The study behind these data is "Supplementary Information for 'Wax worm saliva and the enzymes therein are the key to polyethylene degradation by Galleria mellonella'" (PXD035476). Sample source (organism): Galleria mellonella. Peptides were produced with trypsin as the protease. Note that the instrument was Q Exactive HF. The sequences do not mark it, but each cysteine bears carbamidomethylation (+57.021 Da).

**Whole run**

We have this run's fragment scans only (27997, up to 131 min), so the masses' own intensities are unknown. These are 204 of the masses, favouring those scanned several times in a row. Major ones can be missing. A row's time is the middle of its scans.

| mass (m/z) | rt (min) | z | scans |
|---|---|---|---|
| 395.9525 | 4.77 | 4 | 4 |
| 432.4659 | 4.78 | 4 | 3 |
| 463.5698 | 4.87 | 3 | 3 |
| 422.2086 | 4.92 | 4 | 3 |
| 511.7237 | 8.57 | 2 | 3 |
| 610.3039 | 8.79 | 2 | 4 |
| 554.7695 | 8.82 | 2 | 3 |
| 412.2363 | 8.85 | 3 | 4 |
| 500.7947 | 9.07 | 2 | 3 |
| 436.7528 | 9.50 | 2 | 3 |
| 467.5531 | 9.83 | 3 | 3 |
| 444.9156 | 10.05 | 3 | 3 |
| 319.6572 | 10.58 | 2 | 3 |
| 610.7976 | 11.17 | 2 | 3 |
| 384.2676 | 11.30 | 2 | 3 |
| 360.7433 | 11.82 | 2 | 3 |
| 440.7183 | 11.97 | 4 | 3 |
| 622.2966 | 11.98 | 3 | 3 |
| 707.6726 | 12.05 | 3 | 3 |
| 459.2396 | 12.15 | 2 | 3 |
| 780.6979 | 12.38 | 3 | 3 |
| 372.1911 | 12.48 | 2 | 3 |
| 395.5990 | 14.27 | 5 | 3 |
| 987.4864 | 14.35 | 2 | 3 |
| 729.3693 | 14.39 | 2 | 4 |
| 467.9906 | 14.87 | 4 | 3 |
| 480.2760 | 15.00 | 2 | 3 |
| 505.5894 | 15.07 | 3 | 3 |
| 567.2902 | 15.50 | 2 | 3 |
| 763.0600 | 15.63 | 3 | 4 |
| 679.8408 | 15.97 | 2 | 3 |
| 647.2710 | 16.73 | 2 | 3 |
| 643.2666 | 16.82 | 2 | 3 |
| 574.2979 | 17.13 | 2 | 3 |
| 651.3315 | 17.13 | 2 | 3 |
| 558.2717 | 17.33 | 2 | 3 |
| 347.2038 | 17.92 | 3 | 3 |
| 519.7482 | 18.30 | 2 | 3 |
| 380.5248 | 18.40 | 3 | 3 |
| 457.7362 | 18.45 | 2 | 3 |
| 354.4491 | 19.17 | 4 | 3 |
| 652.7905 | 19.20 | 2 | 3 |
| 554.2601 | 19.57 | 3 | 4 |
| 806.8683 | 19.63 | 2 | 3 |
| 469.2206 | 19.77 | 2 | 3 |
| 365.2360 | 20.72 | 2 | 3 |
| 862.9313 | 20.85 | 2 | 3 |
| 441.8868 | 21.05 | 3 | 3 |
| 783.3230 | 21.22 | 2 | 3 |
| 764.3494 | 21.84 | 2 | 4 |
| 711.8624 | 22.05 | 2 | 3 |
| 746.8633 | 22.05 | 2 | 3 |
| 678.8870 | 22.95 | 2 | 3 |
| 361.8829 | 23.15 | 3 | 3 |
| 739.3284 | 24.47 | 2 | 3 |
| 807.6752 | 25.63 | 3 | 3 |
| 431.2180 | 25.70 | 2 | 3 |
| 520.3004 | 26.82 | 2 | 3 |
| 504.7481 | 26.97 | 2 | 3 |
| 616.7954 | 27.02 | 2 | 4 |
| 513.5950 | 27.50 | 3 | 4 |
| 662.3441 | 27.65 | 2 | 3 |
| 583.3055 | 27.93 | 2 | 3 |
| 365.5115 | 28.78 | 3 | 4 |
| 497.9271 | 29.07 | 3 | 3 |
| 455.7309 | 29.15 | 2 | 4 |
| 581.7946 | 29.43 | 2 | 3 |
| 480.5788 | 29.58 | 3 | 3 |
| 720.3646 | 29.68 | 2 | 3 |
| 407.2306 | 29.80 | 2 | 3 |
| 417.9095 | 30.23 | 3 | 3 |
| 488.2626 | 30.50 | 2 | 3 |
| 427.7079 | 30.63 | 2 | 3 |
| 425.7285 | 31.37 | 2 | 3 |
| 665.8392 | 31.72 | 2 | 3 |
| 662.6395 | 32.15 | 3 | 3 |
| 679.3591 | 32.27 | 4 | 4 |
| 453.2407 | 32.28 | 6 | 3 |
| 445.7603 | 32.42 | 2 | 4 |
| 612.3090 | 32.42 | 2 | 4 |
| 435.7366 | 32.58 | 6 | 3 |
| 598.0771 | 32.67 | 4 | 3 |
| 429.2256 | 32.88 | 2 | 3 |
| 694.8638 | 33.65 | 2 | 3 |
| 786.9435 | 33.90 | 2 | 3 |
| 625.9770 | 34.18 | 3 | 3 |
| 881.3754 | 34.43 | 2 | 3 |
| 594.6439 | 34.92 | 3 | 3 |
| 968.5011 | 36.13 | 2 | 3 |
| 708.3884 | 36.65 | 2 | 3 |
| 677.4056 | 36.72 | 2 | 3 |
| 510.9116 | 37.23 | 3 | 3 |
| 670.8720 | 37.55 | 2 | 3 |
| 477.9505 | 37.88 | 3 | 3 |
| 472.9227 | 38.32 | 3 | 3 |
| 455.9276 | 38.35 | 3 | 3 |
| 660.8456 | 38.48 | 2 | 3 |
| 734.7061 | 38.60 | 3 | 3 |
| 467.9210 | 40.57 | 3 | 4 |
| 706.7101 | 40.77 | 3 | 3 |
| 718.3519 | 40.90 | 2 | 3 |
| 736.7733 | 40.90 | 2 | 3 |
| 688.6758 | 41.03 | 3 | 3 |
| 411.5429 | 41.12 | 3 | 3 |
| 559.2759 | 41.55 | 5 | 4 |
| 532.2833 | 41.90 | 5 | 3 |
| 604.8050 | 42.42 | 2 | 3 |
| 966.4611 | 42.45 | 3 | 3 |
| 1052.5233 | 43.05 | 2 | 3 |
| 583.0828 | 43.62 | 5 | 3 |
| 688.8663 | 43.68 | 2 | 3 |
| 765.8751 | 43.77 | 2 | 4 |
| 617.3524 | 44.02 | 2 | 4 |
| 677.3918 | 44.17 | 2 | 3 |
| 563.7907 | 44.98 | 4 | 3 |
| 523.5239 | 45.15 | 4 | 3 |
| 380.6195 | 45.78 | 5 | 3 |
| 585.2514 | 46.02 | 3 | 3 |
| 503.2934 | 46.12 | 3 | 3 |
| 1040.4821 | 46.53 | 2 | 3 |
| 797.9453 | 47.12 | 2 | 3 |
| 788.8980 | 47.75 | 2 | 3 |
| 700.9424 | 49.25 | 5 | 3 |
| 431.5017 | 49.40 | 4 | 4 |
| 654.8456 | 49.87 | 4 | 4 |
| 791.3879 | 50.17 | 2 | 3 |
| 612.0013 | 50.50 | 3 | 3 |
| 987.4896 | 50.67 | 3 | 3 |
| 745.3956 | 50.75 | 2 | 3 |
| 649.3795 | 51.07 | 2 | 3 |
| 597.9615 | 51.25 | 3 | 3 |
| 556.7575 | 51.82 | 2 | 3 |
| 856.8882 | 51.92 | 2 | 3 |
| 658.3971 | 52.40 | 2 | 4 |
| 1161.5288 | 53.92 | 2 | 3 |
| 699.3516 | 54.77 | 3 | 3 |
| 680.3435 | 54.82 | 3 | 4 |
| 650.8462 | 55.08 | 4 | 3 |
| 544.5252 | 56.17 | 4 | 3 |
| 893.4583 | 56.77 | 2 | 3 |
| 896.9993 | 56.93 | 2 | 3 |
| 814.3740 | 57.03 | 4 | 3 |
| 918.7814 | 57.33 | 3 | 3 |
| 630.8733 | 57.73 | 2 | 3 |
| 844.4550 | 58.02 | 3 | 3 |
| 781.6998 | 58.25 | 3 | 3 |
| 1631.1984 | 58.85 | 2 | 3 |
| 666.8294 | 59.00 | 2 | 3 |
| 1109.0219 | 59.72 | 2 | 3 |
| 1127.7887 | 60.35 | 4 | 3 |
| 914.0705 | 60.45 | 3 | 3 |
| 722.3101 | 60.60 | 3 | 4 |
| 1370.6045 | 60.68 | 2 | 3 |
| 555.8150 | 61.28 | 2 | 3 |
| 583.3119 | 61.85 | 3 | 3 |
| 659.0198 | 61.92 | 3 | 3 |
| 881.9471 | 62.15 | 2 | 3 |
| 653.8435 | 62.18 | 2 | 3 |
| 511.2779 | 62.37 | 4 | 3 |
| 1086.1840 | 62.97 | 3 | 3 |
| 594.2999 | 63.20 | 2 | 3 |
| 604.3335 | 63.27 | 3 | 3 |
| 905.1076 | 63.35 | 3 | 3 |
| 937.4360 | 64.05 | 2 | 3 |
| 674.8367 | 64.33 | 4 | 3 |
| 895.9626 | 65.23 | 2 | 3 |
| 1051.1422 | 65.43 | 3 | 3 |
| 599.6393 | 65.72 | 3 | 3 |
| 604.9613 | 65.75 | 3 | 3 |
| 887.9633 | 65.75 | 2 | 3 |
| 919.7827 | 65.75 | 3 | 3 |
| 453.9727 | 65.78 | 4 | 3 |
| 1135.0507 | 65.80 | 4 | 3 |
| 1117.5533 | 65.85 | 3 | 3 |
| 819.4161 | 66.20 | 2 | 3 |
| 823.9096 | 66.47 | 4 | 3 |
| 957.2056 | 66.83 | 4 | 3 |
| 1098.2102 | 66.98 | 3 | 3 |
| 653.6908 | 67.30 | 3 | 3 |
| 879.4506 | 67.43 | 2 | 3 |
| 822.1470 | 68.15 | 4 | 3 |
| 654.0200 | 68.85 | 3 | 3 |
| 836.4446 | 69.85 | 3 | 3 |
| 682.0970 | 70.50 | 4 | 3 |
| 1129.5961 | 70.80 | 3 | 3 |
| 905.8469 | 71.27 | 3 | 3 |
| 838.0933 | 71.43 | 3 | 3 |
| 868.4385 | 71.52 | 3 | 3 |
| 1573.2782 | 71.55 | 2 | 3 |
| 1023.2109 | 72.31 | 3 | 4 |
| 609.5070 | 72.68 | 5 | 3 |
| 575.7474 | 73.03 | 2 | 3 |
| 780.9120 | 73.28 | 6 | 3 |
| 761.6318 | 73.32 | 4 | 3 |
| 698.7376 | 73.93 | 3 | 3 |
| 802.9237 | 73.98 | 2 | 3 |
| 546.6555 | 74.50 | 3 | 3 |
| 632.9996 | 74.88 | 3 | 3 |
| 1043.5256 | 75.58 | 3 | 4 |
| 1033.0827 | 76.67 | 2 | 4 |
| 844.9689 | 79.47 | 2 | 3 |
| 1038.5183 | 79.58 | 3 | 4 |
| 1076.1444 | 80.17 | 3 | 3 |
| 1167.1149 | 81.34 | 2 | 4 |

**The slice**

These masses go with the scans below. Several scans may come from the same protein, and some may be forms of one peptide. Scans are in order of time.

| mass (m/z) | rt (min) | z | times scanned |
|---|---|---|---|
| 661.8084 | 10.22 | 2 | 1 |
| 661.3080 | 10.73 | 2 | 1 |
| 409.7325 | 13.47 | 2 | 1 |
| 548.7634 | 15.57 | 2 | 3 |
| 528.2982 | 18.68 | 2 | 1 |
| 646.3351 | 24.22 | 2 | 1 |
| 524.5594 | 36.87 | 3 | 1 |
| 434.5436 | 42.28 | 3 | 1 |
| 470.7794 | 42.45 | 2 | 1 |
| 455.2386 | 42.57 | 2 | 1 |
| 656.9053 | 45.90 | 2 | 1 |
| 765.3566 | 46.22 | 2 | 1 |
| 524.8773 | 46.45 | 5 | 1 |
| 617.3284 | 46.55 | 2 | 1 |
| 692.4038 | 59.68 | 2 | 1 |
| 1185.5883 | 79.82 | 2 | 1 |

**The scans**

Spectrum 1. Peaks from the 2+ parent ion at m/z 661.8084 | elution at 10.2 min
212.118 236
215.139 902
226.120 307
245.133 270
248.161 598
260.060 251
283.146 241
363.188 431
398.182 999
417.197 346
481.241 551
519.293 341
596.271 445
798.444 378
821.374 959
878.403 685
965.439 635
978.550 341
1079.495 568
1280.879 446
Fragment ions:
- 481.241: y4
- 596.271: y5 +D
- 821.374: y7 +PQ
- 878.403: y8 +G
- 965.439: y9 +S
- 1079.495: y10 +N
- 215.139: a2
- 226.120: internal PQ
Suggested sequence: ELNSGPQDYGNK picked at isotope +1
How sure: 0.99
Close rivals: -
From: Beta-1,3-glucan-binding protein-like (LOC113520075, A0ABM3N5X0)

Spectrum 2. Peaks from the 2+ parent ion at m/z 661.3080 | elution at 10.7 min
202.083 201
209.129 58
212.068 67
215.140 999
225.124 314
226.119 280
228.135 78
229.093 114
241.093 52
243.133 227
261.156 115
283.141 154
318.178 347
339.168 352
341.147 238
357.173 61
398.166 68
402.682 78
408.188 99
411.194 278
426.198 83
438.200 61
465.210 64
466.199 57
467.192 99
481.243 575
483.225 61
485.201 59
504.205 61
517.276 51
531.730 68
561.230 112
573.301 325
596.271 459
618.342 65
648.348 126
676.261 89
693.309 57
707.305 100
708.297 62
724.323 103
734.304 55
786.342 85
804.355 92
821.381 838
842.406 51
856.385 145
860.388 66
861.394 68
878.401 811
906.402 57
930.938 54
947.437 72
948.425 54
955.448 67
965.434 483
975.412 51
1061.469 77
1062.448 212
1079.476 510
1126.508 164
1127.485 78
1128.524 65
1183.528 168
Fragment ions:
- 261.156: y2 +NK
- 318.178: y3 +G
- 481.243: y4 +Y
- 596.271: y5 +D
- 724.323: y6 +Q
- 821.381: y7 +P
- 411.194: y7++
- 878.401: y8 +G
- 965.434: y9 +S
- 483.225: y9++
- 1079.476: y10 +N
- 243.133: b2 +EL
- 357.173: b3 +N
- 1061.469: b10
- 707.305: y6-NH3
- 804.355: y7-NH3
- 402.682: y7-NH3++
- 860.388: y8-H2O
- 947.437: y9-H2O
- 1062.448: y10-NH3
- 531.730: y10-NH3++
- 225.124: b2-H2O
- 339.168: b3-H2O
- 426.198: b4-H2O
- 215.140: a2
- 202.083: internal NS
- 226.119: internal PQ
- 228.135: internal LN
- 283.141: internal GPQ
- 341.147: internal PQD
- 398.166: internal GPQD
- 561.230: internal PQDYG
- 861.394: y8-H2O iso1
Suggested sequence: ELNSGPQDYGNK
How sure: 0.99
Close rivals: -
From: Beta-1,3-glucan-binding protein-like (LOC113520075, A0ABM3N5X0)

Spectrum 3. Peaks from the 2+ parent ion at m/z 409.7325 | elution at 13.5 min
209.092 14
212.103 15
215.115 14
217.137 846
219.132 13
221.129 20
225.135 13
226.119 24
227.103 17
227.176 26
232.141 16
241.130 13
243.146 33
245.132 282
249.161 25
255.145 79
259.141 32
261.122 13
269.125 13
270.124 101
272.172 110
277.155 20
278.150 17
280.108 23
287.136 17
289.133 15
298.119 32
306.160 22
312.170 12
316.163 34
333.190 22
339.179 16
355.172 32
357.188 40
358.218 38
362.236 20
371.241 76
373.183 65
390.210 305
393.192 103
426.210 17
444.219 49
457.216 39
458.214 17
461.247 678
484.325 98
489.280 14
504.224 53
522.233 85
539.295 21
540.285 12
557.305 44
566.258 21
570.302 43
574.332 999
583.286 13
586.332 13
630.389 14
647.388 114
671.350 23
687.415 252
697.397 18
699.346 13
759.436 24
Fragment ions:
- 333.190: y3 +GTR
- 390.210: y4 +G
- 461.247: y5 +A
- 574.332: y6 +L
- 687.415: y7 +L
- 245.132: b2 +ML
- 358.218: b3 +L
- 259.141: y2-NH3
- 316.163: y3-NH3
- 373.183: y4-NH3
- 444.219: y5-NH3
- 557.305: y6-NH3
- 217.137: a2
- 227.176: internal LL
- 287.136: internal AGGT
Suggested sequence: MLLAGGTR
How sure: 0.99
Close rivals: -
From: Beta-1,3-glucan-binding protein-like (LOC113520075, A0ABM3N5X0)

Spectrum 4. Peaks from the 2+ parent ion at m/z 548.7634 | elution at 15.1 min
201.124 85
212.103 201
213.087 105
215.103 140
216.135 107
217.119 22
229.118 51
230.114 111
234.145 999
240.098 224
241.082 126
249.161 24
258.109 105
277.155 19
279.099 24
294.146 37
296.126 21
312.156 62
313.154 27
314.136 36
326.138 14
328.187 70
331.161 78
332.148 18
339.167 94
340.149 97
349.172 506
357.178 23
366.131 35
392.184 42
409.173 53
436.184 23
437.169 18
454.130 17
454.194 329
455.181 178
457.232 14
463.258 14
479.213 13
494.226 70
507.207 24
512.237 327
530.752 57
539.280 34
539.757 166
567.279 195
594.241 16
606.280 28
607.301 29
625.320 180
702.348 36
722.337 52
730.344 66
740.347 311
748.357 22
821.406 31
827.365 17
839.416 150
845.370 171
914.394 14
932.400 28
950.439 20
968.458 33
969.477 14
Fragment ions:
- 349.172: y3 +SDK
- 512.237: y4 +Y
- 314.136: y5++ +D
- 740.347: y6 +I
- 357.178: b3 +NIE
- 748.357: b6 +IDY
- 331.161: y3-H2O
- 332.148: y3-NH3
- 494.226: y4-H2O
- 722.337: y6-H2O
- 339.167: b3-H2O
- 340.149: b3-NH3
- 567.279: b5-H2O
- 730.344: b6-H2O
- 932.400: b8-H2O
- 539.757: parent-H2O++
- 366.131: internal DYS
- 392.184: internal IDY
- 479.213: internal IDYS
Suggested sequence: NIEIDYSDK
How sure: 0.60
Close rivals: -
From: S1 RNA-binding domain-containing protein 1 (LOC113517480, A0A6J1WRL2), if the peptide is right

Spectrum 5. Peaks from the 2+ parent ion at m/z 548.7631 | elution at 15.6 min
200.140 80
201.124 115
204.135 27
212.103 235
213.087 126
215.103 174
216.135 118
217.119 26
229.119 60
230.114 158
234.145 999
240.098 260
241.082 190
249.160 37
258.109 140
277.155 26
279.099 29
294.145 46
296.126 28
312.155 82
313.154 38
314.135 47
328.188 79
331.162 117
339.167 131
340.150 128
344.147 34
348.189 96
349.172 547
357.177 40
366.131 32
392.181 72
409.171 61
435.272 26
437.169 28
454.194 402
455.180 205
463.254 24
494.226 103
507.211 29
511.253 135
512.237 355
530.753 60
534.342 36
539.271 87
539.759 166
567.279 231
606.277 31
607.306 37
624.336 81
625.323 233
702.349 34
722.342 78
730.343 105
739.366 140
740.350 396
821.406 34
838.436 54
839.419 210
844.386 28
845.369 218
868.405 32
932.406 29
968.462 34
Fragment ions:
- 349.172: y3 +SDK
- 512.237: y4 +Y
- 314.135: y5++ +D
- 740.350: y6 +I
- 357.177: b3 +NIE
- 331.162: y3-H2O
- 494.226: y4-H2O
- 722.342: y6-H2O
- 339.167: b3-H2O
- 340.150: b3-NH3
- 567.279: b5-H2O
- 730.343: b6-H2O
- 932.406: b8-H2O
- 200.140: a2
- 539.759: parent-H2O++
- 366.131: internal DYS
- 392.181: internal IDY
Suggested sequence: NIEIDYSDK
How sure: 0.65
Close rivals: -
From: S1 RNA-binding domain-containing protein 1 (LOC113517480, A0A6J1WRL2), if the peptide is right

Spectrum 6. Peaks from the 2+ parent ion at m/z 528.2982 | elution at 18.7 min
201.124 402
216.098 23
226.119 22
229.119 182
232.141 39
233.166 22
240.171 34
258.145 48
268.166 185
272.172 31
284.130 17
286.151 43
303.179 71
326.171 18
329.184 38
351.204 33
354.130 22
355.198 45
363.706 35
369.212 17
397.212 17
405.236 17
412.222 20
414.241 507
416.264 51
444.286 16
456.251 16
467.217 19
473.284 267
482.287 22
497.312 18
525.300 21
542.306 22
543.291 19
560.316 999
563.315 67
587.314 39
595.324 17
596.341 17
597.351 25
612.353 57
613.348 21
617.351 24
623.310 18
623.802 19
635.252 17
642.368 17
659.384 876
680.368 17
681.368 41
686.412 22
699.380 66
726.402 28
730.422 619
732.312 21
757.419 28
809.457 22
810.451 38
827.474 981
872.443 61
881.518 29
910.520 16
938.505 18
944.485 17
Fragment ions:
- 232.141: y2 +GR
- 303.179: y3 +A
- 416.264: y4 +L
- 473.284: y5 +G
- 560.316: y6 +S
- 659.384: y7 +V
- 730.422: y8 +A
- 827.474: y9 +P
- 414.241: y9++
- 229.119: b2 +VE
- 326.171: b3 +P
- 397.212: b4 +A
- 286.151: y3-NH3
- 542.306: y6-H2O
- 543.291: y6-NH3
- 809.457: y9-H2O
- 810.451: y9-NH3
- 405.236: y9-H2O++
- 938.505: y10-H2O
- 201.124: a2
- 369.212: a4
- 258.145: internal AVS
- 268.166: internal PAV
- 329.184: internal SGLA
- 355.198: internal PAVS
- 412.222: internal PAVSG
Suggested sequence: VEPAVSGLAGR
How sure: 0.99
Close rivals: -
From: Beta-1,3-glucan-binding protein-like (LOC113520075, A0ABM3N5X0)

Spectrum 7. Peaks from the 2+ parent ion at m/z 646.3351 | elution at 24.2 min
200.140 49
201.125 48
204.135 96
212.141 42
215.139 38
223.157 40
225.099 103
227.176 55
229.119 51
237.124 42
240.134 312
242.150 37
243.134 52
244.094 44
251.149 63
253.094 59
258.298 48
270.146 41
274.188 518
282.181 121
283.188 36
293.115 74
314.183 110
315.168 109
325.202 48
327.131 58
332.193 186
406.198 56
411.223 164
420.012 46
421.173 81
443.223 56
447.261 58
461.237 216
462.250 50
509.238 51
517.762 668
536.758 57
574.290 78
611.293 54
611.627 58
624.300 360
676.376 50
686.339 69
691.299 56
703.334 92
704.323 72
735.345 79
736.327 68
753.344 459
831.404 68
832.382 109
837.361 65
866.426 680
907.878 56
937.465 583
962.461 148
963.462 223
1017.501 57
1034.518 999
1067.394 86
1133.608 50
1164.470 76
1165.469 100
Fragment ions:
- 204.135: y2 +GK
- 332.193: y3 +Q
- 461.237: y4 +E
- 624.300: y5 +Y
- 753.344: y6 +E
- 866.426: y7 +L
- 937.465: y8 +A
- 1034.518: y9 +P
- 517.762: y9++
- 314.183: y3-H2O
- 315.168: y3-NH3
- 443.223: y4-H2O
- 240.134: b3-H2O
- 201.125: internal TV
- 215.139: internal LE-CO
- 243.134: internal LE
- 282.181: internal PAL
- 293.115: internal EY
- 406.198: internal LEY
- 411.223: internal PALE
- 421.173: internal YEQ
- 574.290: internal PALEY
- 703.334: internal PALEYE
Suggested sequence: GTVPALEYEQGK
How sure: 0.99
Close rivals: -
From: Uncharacterized protein LOC113521242 (LOC113521242, A0A6J1X799)

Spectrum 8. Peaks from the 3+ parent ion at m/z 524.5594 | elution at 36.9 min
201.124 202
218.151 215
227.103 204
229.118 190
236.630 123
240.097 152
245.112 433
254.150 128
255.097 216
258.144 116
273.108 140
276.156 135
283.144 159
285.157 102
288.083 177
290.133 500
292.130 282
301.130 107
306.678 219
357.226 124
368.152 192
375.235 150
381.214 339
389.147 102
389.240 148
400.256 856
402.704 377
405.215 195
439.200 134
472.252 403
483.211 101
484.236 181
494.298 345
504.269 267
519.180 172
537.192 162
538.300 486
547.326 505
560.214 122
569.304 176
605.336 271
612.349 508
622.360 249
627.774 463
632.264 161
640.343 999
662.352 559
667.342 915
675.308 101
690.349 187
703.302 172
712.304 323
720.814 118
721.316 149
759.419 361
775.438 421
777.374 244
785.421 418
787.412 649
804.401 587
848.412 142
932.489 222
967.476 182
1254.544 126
Fragment ions:
- 375.235: y3 +SLR
- 538.300: y4 +Y
- 667.342: y5 +E
- 804.401: y6 +H
- 402.704: y6++
- 484.236: y7++ +Y
- 1254.544: y10 +GDD
- 627.774: y10++
- 720.814: y11++ +W
- 357.226: y3-H2O
- 712.304: y11-NH3++
- 290.133: a2
- 288.083: internal GDD
- 721.316: y11++ iso1
Suggested sequence: MWGDDYHEYSLR
How sure: 0.99
Close rivals: -
From: Beta-1,3-glucan-binding protein-like (LOC113520075, A0ABM3N5X0)

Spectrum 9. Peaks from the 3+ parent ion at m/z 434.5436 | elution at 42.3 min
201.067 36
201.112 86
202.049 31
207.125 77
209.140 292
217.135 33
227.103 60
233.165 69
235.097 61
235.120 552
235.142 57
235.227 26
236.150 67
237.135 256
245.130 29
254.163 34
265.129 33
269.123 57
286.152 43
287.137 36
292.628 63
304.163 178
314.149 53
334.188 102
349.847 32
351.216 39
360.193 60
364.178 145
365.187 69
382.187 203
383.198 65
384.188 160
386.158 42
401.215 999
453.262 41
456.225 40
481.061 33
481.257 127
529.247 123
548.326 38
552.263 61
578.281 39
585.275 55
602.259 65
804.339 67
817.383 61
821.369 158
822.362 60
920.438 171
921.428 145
Fragment ions: nothing assigned
Suggested sequence: unassigned

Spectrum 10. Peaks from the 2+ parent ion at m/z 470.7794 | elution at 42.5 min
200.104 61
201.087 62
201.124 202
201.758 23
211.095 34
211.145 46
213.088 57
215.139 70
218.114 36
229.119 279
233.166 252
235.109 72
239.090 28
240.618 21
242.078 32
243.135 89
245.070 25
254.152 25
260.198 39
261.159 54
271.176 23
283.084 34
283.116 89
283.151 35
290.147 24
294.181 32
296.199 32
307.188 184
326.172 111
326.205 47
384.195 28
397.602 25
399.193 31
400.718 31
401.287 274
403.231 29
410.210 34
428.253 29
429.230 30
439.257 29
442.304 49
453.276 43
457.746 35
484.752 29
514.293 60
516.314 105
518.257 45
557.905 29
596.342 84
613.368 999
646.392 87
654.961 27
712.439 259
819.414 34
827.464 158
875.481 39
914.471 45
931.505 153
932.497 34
Fragment ions:
- 401.287: y3 +LIR
- 516.314: y4 +D
- 613.368: y5 +P
- 307.188: y5++
- 712.439: y6 +V
- 827.464: y7 +D
- 229.119: b2 +LD
- 271.176: y2-NH3
- 596.342: y5-NH3
- 201.124: a2
- 213.088: internal PD
- 326.172: internal PDL
- 439.257: internal PDLI
Suggested sequence: LDVPDLIR
How sure: 0.99
Close rivals: -
From: Lipase (LOC113520935, A0ABM3MUF7)

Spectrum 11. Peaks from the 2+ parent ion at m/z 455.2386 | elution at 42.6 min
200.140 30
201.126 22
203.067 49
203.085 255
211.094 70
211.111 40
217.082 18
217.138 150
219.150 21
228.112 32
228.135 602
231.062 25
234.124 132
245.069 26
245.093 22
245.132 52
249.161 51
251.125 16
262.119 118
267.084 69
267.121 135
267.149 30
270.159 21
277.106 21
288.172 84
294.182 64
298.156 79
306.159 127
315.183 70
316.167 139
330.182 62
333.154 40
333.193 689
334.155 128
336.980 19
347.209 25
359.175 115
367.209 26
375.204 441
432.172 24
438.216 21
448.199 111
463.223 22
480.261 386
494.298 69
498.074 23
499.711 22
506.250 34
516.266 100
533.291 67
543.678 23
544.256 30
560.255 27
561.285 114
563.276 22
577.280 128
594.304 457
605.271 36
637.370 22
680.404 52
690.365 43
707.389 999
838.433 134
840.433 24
Fragment ions:
- 333.193: y2 +WK
- 480.261: y3 +F
- 594.304: y4 +N
- 707.389: y5 +L
- 838.433: y6 +M
- 203.085: b2 +AM
- 316.167: b3 +L
- 577.280: b5 +NF
- 315.183: y2-H2O
- 690.365: y5-NH3
- 298.156: b3-H2O
- 560.255: b5-NH3
- 288.172: a3
- 200.140: internal LN-CO
- 217.138: internal ML-CO
- 228.135: internal LN
- 234.124: internal NF-CO
- 245.132: internal ML
- 262.119: internal NF
- 306.159: internal FW-CO
- 334.155: internal FW
- 359.175: internal MLN
- 375.204: internal LNF
- 448.199: internal NFW
- 561.285: internal LNFW
Suggested sequence: AMLNFWK
How sure: 0.99
Close rivals: -
From: Beta-1,3-glucan-binding protein-like (LOC113520075, A0ABM3N5X0)

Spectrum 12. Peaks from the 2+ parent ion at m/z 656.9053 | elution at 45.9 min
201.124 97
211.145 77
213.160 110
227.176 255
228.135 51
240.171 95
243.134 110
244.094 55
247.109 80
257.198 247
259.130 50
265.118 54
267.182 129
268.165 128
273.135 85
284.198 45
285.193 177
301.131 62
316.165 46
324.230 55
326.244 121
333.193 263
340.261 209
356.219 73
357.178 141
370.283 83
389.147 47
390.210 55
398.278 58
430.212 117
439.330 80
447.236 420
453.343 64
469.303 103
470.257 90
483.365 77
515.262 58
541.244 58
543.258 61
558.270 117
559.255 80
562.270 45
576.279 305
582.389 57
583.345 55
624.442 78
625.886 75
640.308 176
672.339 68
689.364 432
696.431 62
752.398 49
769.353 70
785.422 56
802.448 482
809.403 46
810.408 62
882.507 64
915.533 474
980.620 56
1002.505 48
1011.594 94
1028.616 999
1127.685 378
Fragment ions:
- 333.193: y2 +WK
- 447.236: y3 +N
- 227.176: b2 +IL
- 326.244: b3 +V
- 439.330: b4 +L
- 980.620: b9
- 316.165: y2-NH3
- 430.212: y3-NH3
Suggested sequence: ILVLELGKNWK
How sure: 0.50
Close rivals: -
From: Clavesin-1 isoform X1 (LOC113516710, A0A6J1WVX4), if the peptide is right

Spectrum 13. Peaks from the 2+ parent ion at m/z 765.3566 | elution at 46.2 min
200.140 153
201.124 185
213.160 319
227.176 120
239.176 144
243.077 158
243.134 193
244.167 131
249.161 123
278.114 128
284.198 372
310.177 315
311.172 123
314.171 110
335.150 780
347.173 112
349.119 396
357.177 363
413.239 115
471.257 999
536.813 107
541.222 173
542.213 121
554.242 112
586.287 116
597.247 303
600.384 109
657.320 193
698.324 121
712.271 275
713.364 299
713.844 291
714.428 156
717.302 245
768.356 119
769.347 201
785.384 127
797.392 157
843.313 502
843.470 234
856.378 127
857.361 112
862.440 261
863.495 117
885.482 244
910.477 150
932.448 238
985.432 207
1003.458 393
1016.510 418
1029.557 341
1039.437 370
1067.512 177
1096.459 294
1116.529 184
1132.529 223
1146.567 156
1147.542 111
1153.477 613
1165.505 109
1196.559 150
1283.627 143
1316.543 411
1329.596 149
Fragment ions:
- 335.150: y2 +CR
- 597.247: y4 +FD
- 712.271: y5 +D
- 843.313: y6 +M
- 1039.437: y8 +PV
- 1096.459: y9 +G
- 1153.477: y10 +G
- 1316.543: y11 +Y
- 213.160: b2 +VL
- 932.448: b9
- 278.114: internal YGG
- 311.172: internal GGPV
Suggested sequence: VLYGGPVMDFDCR picked at isotope +1
How sure: 0.99
Close rivals: -
From: Beta-1,3-glucan-binding protein-like (LOC113520075, A0ABM3N5X0)

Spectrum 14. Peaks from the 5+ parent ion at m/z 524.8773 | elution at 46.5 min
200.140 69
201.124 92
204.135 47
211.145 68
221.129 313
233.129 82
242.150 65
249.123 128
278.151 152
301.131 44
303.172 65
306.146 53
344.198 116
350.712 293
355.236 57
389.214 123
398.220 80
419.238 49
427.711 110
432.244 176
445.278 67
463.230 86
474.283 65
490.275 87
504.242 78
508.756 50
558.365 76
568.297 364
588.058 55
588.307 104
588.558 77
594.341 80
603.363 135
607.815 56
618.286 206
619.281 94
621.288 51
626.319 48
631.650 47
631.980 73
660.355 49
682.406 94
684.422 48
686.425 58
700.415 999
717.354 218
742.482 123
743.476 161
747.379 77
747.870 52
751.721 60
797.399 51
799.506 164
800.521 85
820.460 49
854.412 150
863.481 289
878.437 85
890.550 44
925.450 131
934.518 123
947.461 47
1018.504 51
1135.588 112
Fragment ions:
- 389.214: y3 +VDR
- 504.242: y4 +D
- 618.286: y5 +N
- 717.354: y6 +V
- 854.412: y7 +H
- 427.711: y7++
- 925.450: y8 +A
- 463.230: y8++
- 1135.588: y10 +PL
- 568.297: y10++
- 747.379: y13++ +DKD
- 878.437: y15++ +YV
- 631.650: y16+++ +H
- 201.124: b2 +VT
- 301.131: y5-NH3++
- 344.198: internal PVF
- 398.220: internal FLH
- 419.238: internal PLAH
- 594.341: internal PVFLH
- 631.980: y16+++ iso1
Suggested sequence: VTAPVFLHYVDKDPLAHVNDVDR
How sure: 0.99
Close rivals: -
From: Lipase (LOC113520935, A0ABM3MUF7)

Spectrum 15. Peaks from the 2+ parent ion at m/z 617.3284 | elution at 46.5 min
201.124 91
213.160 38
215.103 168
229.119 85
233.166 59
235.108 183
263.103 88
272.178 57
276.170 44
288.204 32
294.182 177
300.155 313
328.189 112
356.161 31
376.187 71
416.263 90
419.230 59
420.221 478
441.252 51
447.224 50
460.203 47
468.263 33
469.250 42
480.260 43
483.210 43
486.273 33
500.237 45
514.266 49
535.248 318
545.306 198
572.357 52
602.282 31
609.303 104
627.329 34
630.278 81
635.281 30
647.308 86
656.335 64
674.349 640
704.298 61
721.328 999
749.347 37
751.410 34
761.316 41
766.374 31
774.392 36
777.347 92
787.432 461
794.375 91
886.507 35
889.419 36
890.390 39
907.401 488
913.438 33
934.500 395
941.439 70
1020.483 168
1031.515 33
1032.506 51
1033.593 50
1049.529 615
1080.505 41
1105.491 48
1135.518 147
Fragment ions:
- 288.204: y2 +LR
- 416.263: y3 +Q
- 545.306: y4 +E
- 674.349: y5 +E
- 787.432: y6 +I
- 934.500: y7 +F
- 1049.529: y8 +D
- 300.155: b3 +ALD
- 447.224: b4 +F
- 656.335: y5-H2O
- 1031.515: y8-H2O
- 1032.506: y8-NH3
- 419.230: a4
- 376.187: internal LDF
- 500.237: internal IEEQ
Suggested sequence: ALDFIEEQLR
How sure: 0.99
Close rivals: -
From: Uncharacterized protein LOC113521242 (LOC113521242, A0A6J1X799)
Likely interfering peptide: VDLWWDGSTR/2 at m/z 617.80, with b2 215.103, y2 276.170, b3 328.189, y4 420.221, b4 514.266, y5 535.248, y6 721.328, y9 1135.518

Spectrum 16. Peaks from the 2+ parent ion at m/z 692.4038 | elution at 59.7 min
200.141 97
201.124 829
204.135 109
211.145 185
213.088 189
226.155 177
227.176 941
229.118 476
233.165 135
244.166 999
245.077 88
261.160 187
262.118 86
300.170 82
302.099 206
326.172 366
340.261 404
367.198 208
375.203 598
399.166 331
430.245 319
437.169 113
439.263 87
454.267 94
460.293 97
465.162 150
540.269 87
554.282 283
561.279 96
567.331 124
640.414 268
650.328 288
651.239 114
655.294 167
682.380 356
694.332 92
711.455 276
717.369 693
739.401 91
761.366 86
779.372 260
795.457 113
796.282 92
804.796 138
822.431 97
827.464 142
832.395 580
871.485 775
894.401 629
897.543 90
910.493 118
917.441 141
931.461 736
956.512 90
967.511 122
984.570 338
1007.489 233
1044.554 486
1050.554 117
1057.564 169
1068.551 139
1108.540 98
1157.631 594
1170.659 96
Fragment ions:
- 561.279: y4
- 717.369: y6 +GV
- 832.395: y7 +D
- 931.461: y8 +V
- 1044.554: y9 +L
- 1157.631: y10 +L
- 227.176: b2 +II
- 340.261: b3 +L
Suggested sequence: IILLVDGVEWAR
How sure: 0.99
Close rivals: -
From: Beta-1,3-glucan-binding protein-like (LOC113520075, A0ABM3N5X0)

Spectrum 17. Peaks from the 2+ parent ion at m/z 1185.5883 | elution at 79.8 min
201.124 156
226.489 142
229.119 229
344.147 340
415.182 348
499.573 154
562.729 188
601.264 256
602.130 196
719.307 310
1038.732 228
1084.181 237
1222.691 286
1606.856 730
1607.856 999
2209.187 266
Fragment ions:
- 1606.856: y14
- 229.119: b2 +DL
- 344.147: b3 +D
- 415.182: b4 +A
- 601.264: b5 +W
- 201.124: a2
- 1607.856: y14 iso1
Suggested sequence: DLDAWYPTWSQSALLVDYVK
How sure: 0.90
Close rivals: -
From: Beta-1,3-glucan-binding protein-like (LOC113520075, A0ABM3N5X0)

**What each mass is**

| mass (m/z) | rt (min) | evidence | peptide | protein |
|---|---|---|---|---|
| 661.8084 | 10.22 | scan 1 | ELNSGPQDYGNK picked at isotope +1 | Beta-1,3-glucan-binding protein-like (A0ABM3N5X0) |
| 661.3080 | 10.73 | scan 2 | ELNSGPQDYGNK | Beta-1,3-glucan-binding protein-like (A0ABM3N5X0) |
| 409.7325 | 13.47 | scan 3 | MLLAGGTR | Beta-1,3-glucan-binding protein-like (A0ABM3N5X0) |
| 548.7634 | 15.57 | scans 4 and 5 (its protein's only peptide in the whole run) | NIEIDYSDK (uncertain) | S1 RNA-binding domain-containing protein 1 (A0A6J1WRL2), if the peptide is right (rests on one peptide) |
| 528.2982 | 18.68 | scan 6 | VEPAVSGLAGR | Beta-1,3-glucan-binding protein-like (A0ABM3N5X0) |
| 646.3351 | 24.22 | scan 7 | GTVPALEYEQGK | Uncharacterized protein LOC113521242 (A0A6J1X799) |
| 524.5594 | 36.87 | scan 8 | MWGDDYHEYSLR | Beta-1,3-glucan-binding protein-like (A0ABM3N5X0) |
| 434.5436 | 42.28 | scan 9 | unknown | - |
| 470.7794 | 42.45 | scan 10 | LDVPDLIR | Lipase (A0ABM3MUF7) |
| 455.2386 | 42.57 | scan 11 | AMLNFWK | Beta-1,3-glucan-binding protein-like (A0ABM3N5X0) |
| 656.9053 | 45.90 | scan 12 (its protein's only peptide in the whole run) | ILVLELGKNWK (only a guess) | Clavesin-1 isoform X1 (A0A6J1WVX4), if the peptide is right (rests on one peptide) |
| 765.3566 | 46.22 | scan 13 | VLYGGPVMDFDCR picked at isotope +1 | Beta-1,3-glucan-binding protein-like (A0ABM3N5X0) |
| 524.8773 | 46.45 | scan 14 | VTAPVFLHYVDKDPLAHVNDVDR | Lipase (A0ABM3MUF7) |
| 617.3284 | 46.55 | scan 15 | ALDFIEEQLR | Uncharacterized protein LOC113521242 (A0A6J1X799) |
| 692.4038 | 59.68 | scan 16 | IILLVDGVEWAR | Beta-1,3-glucan-binding protein-like (A0ABM3N5X0) |
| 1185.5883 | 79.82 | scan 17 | DLDAWYPTWSQSALLVDYVK | Beta-1,3-glucan-binding protein-like (A0ABM3N5X0) |

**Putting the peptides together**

- Scans 1, 2, 3, 6, 8, 11, 13, 16 and 17: 8 peptides of Beta-1,3-glucan-binding protein-like (LOC113520075, A0ABM3N5X0). These scans cover residues 315-339, 353-364, 370-392, 403-410 and 453-479 of its 483 residues.
- Scans 7 and 15: 2 peptides of Uncharacterized protein LOC113521242 (LOC113521242, A0A6J1X799). These scans cover residues 65-76 and 452-461 of its 553 residues.
- Scans 10 and 14: 2 peptides of Lipase (LOC113520935, A0ABM3MUF7). These scans cover residues 50-57 and 356-378 of its 438 residues.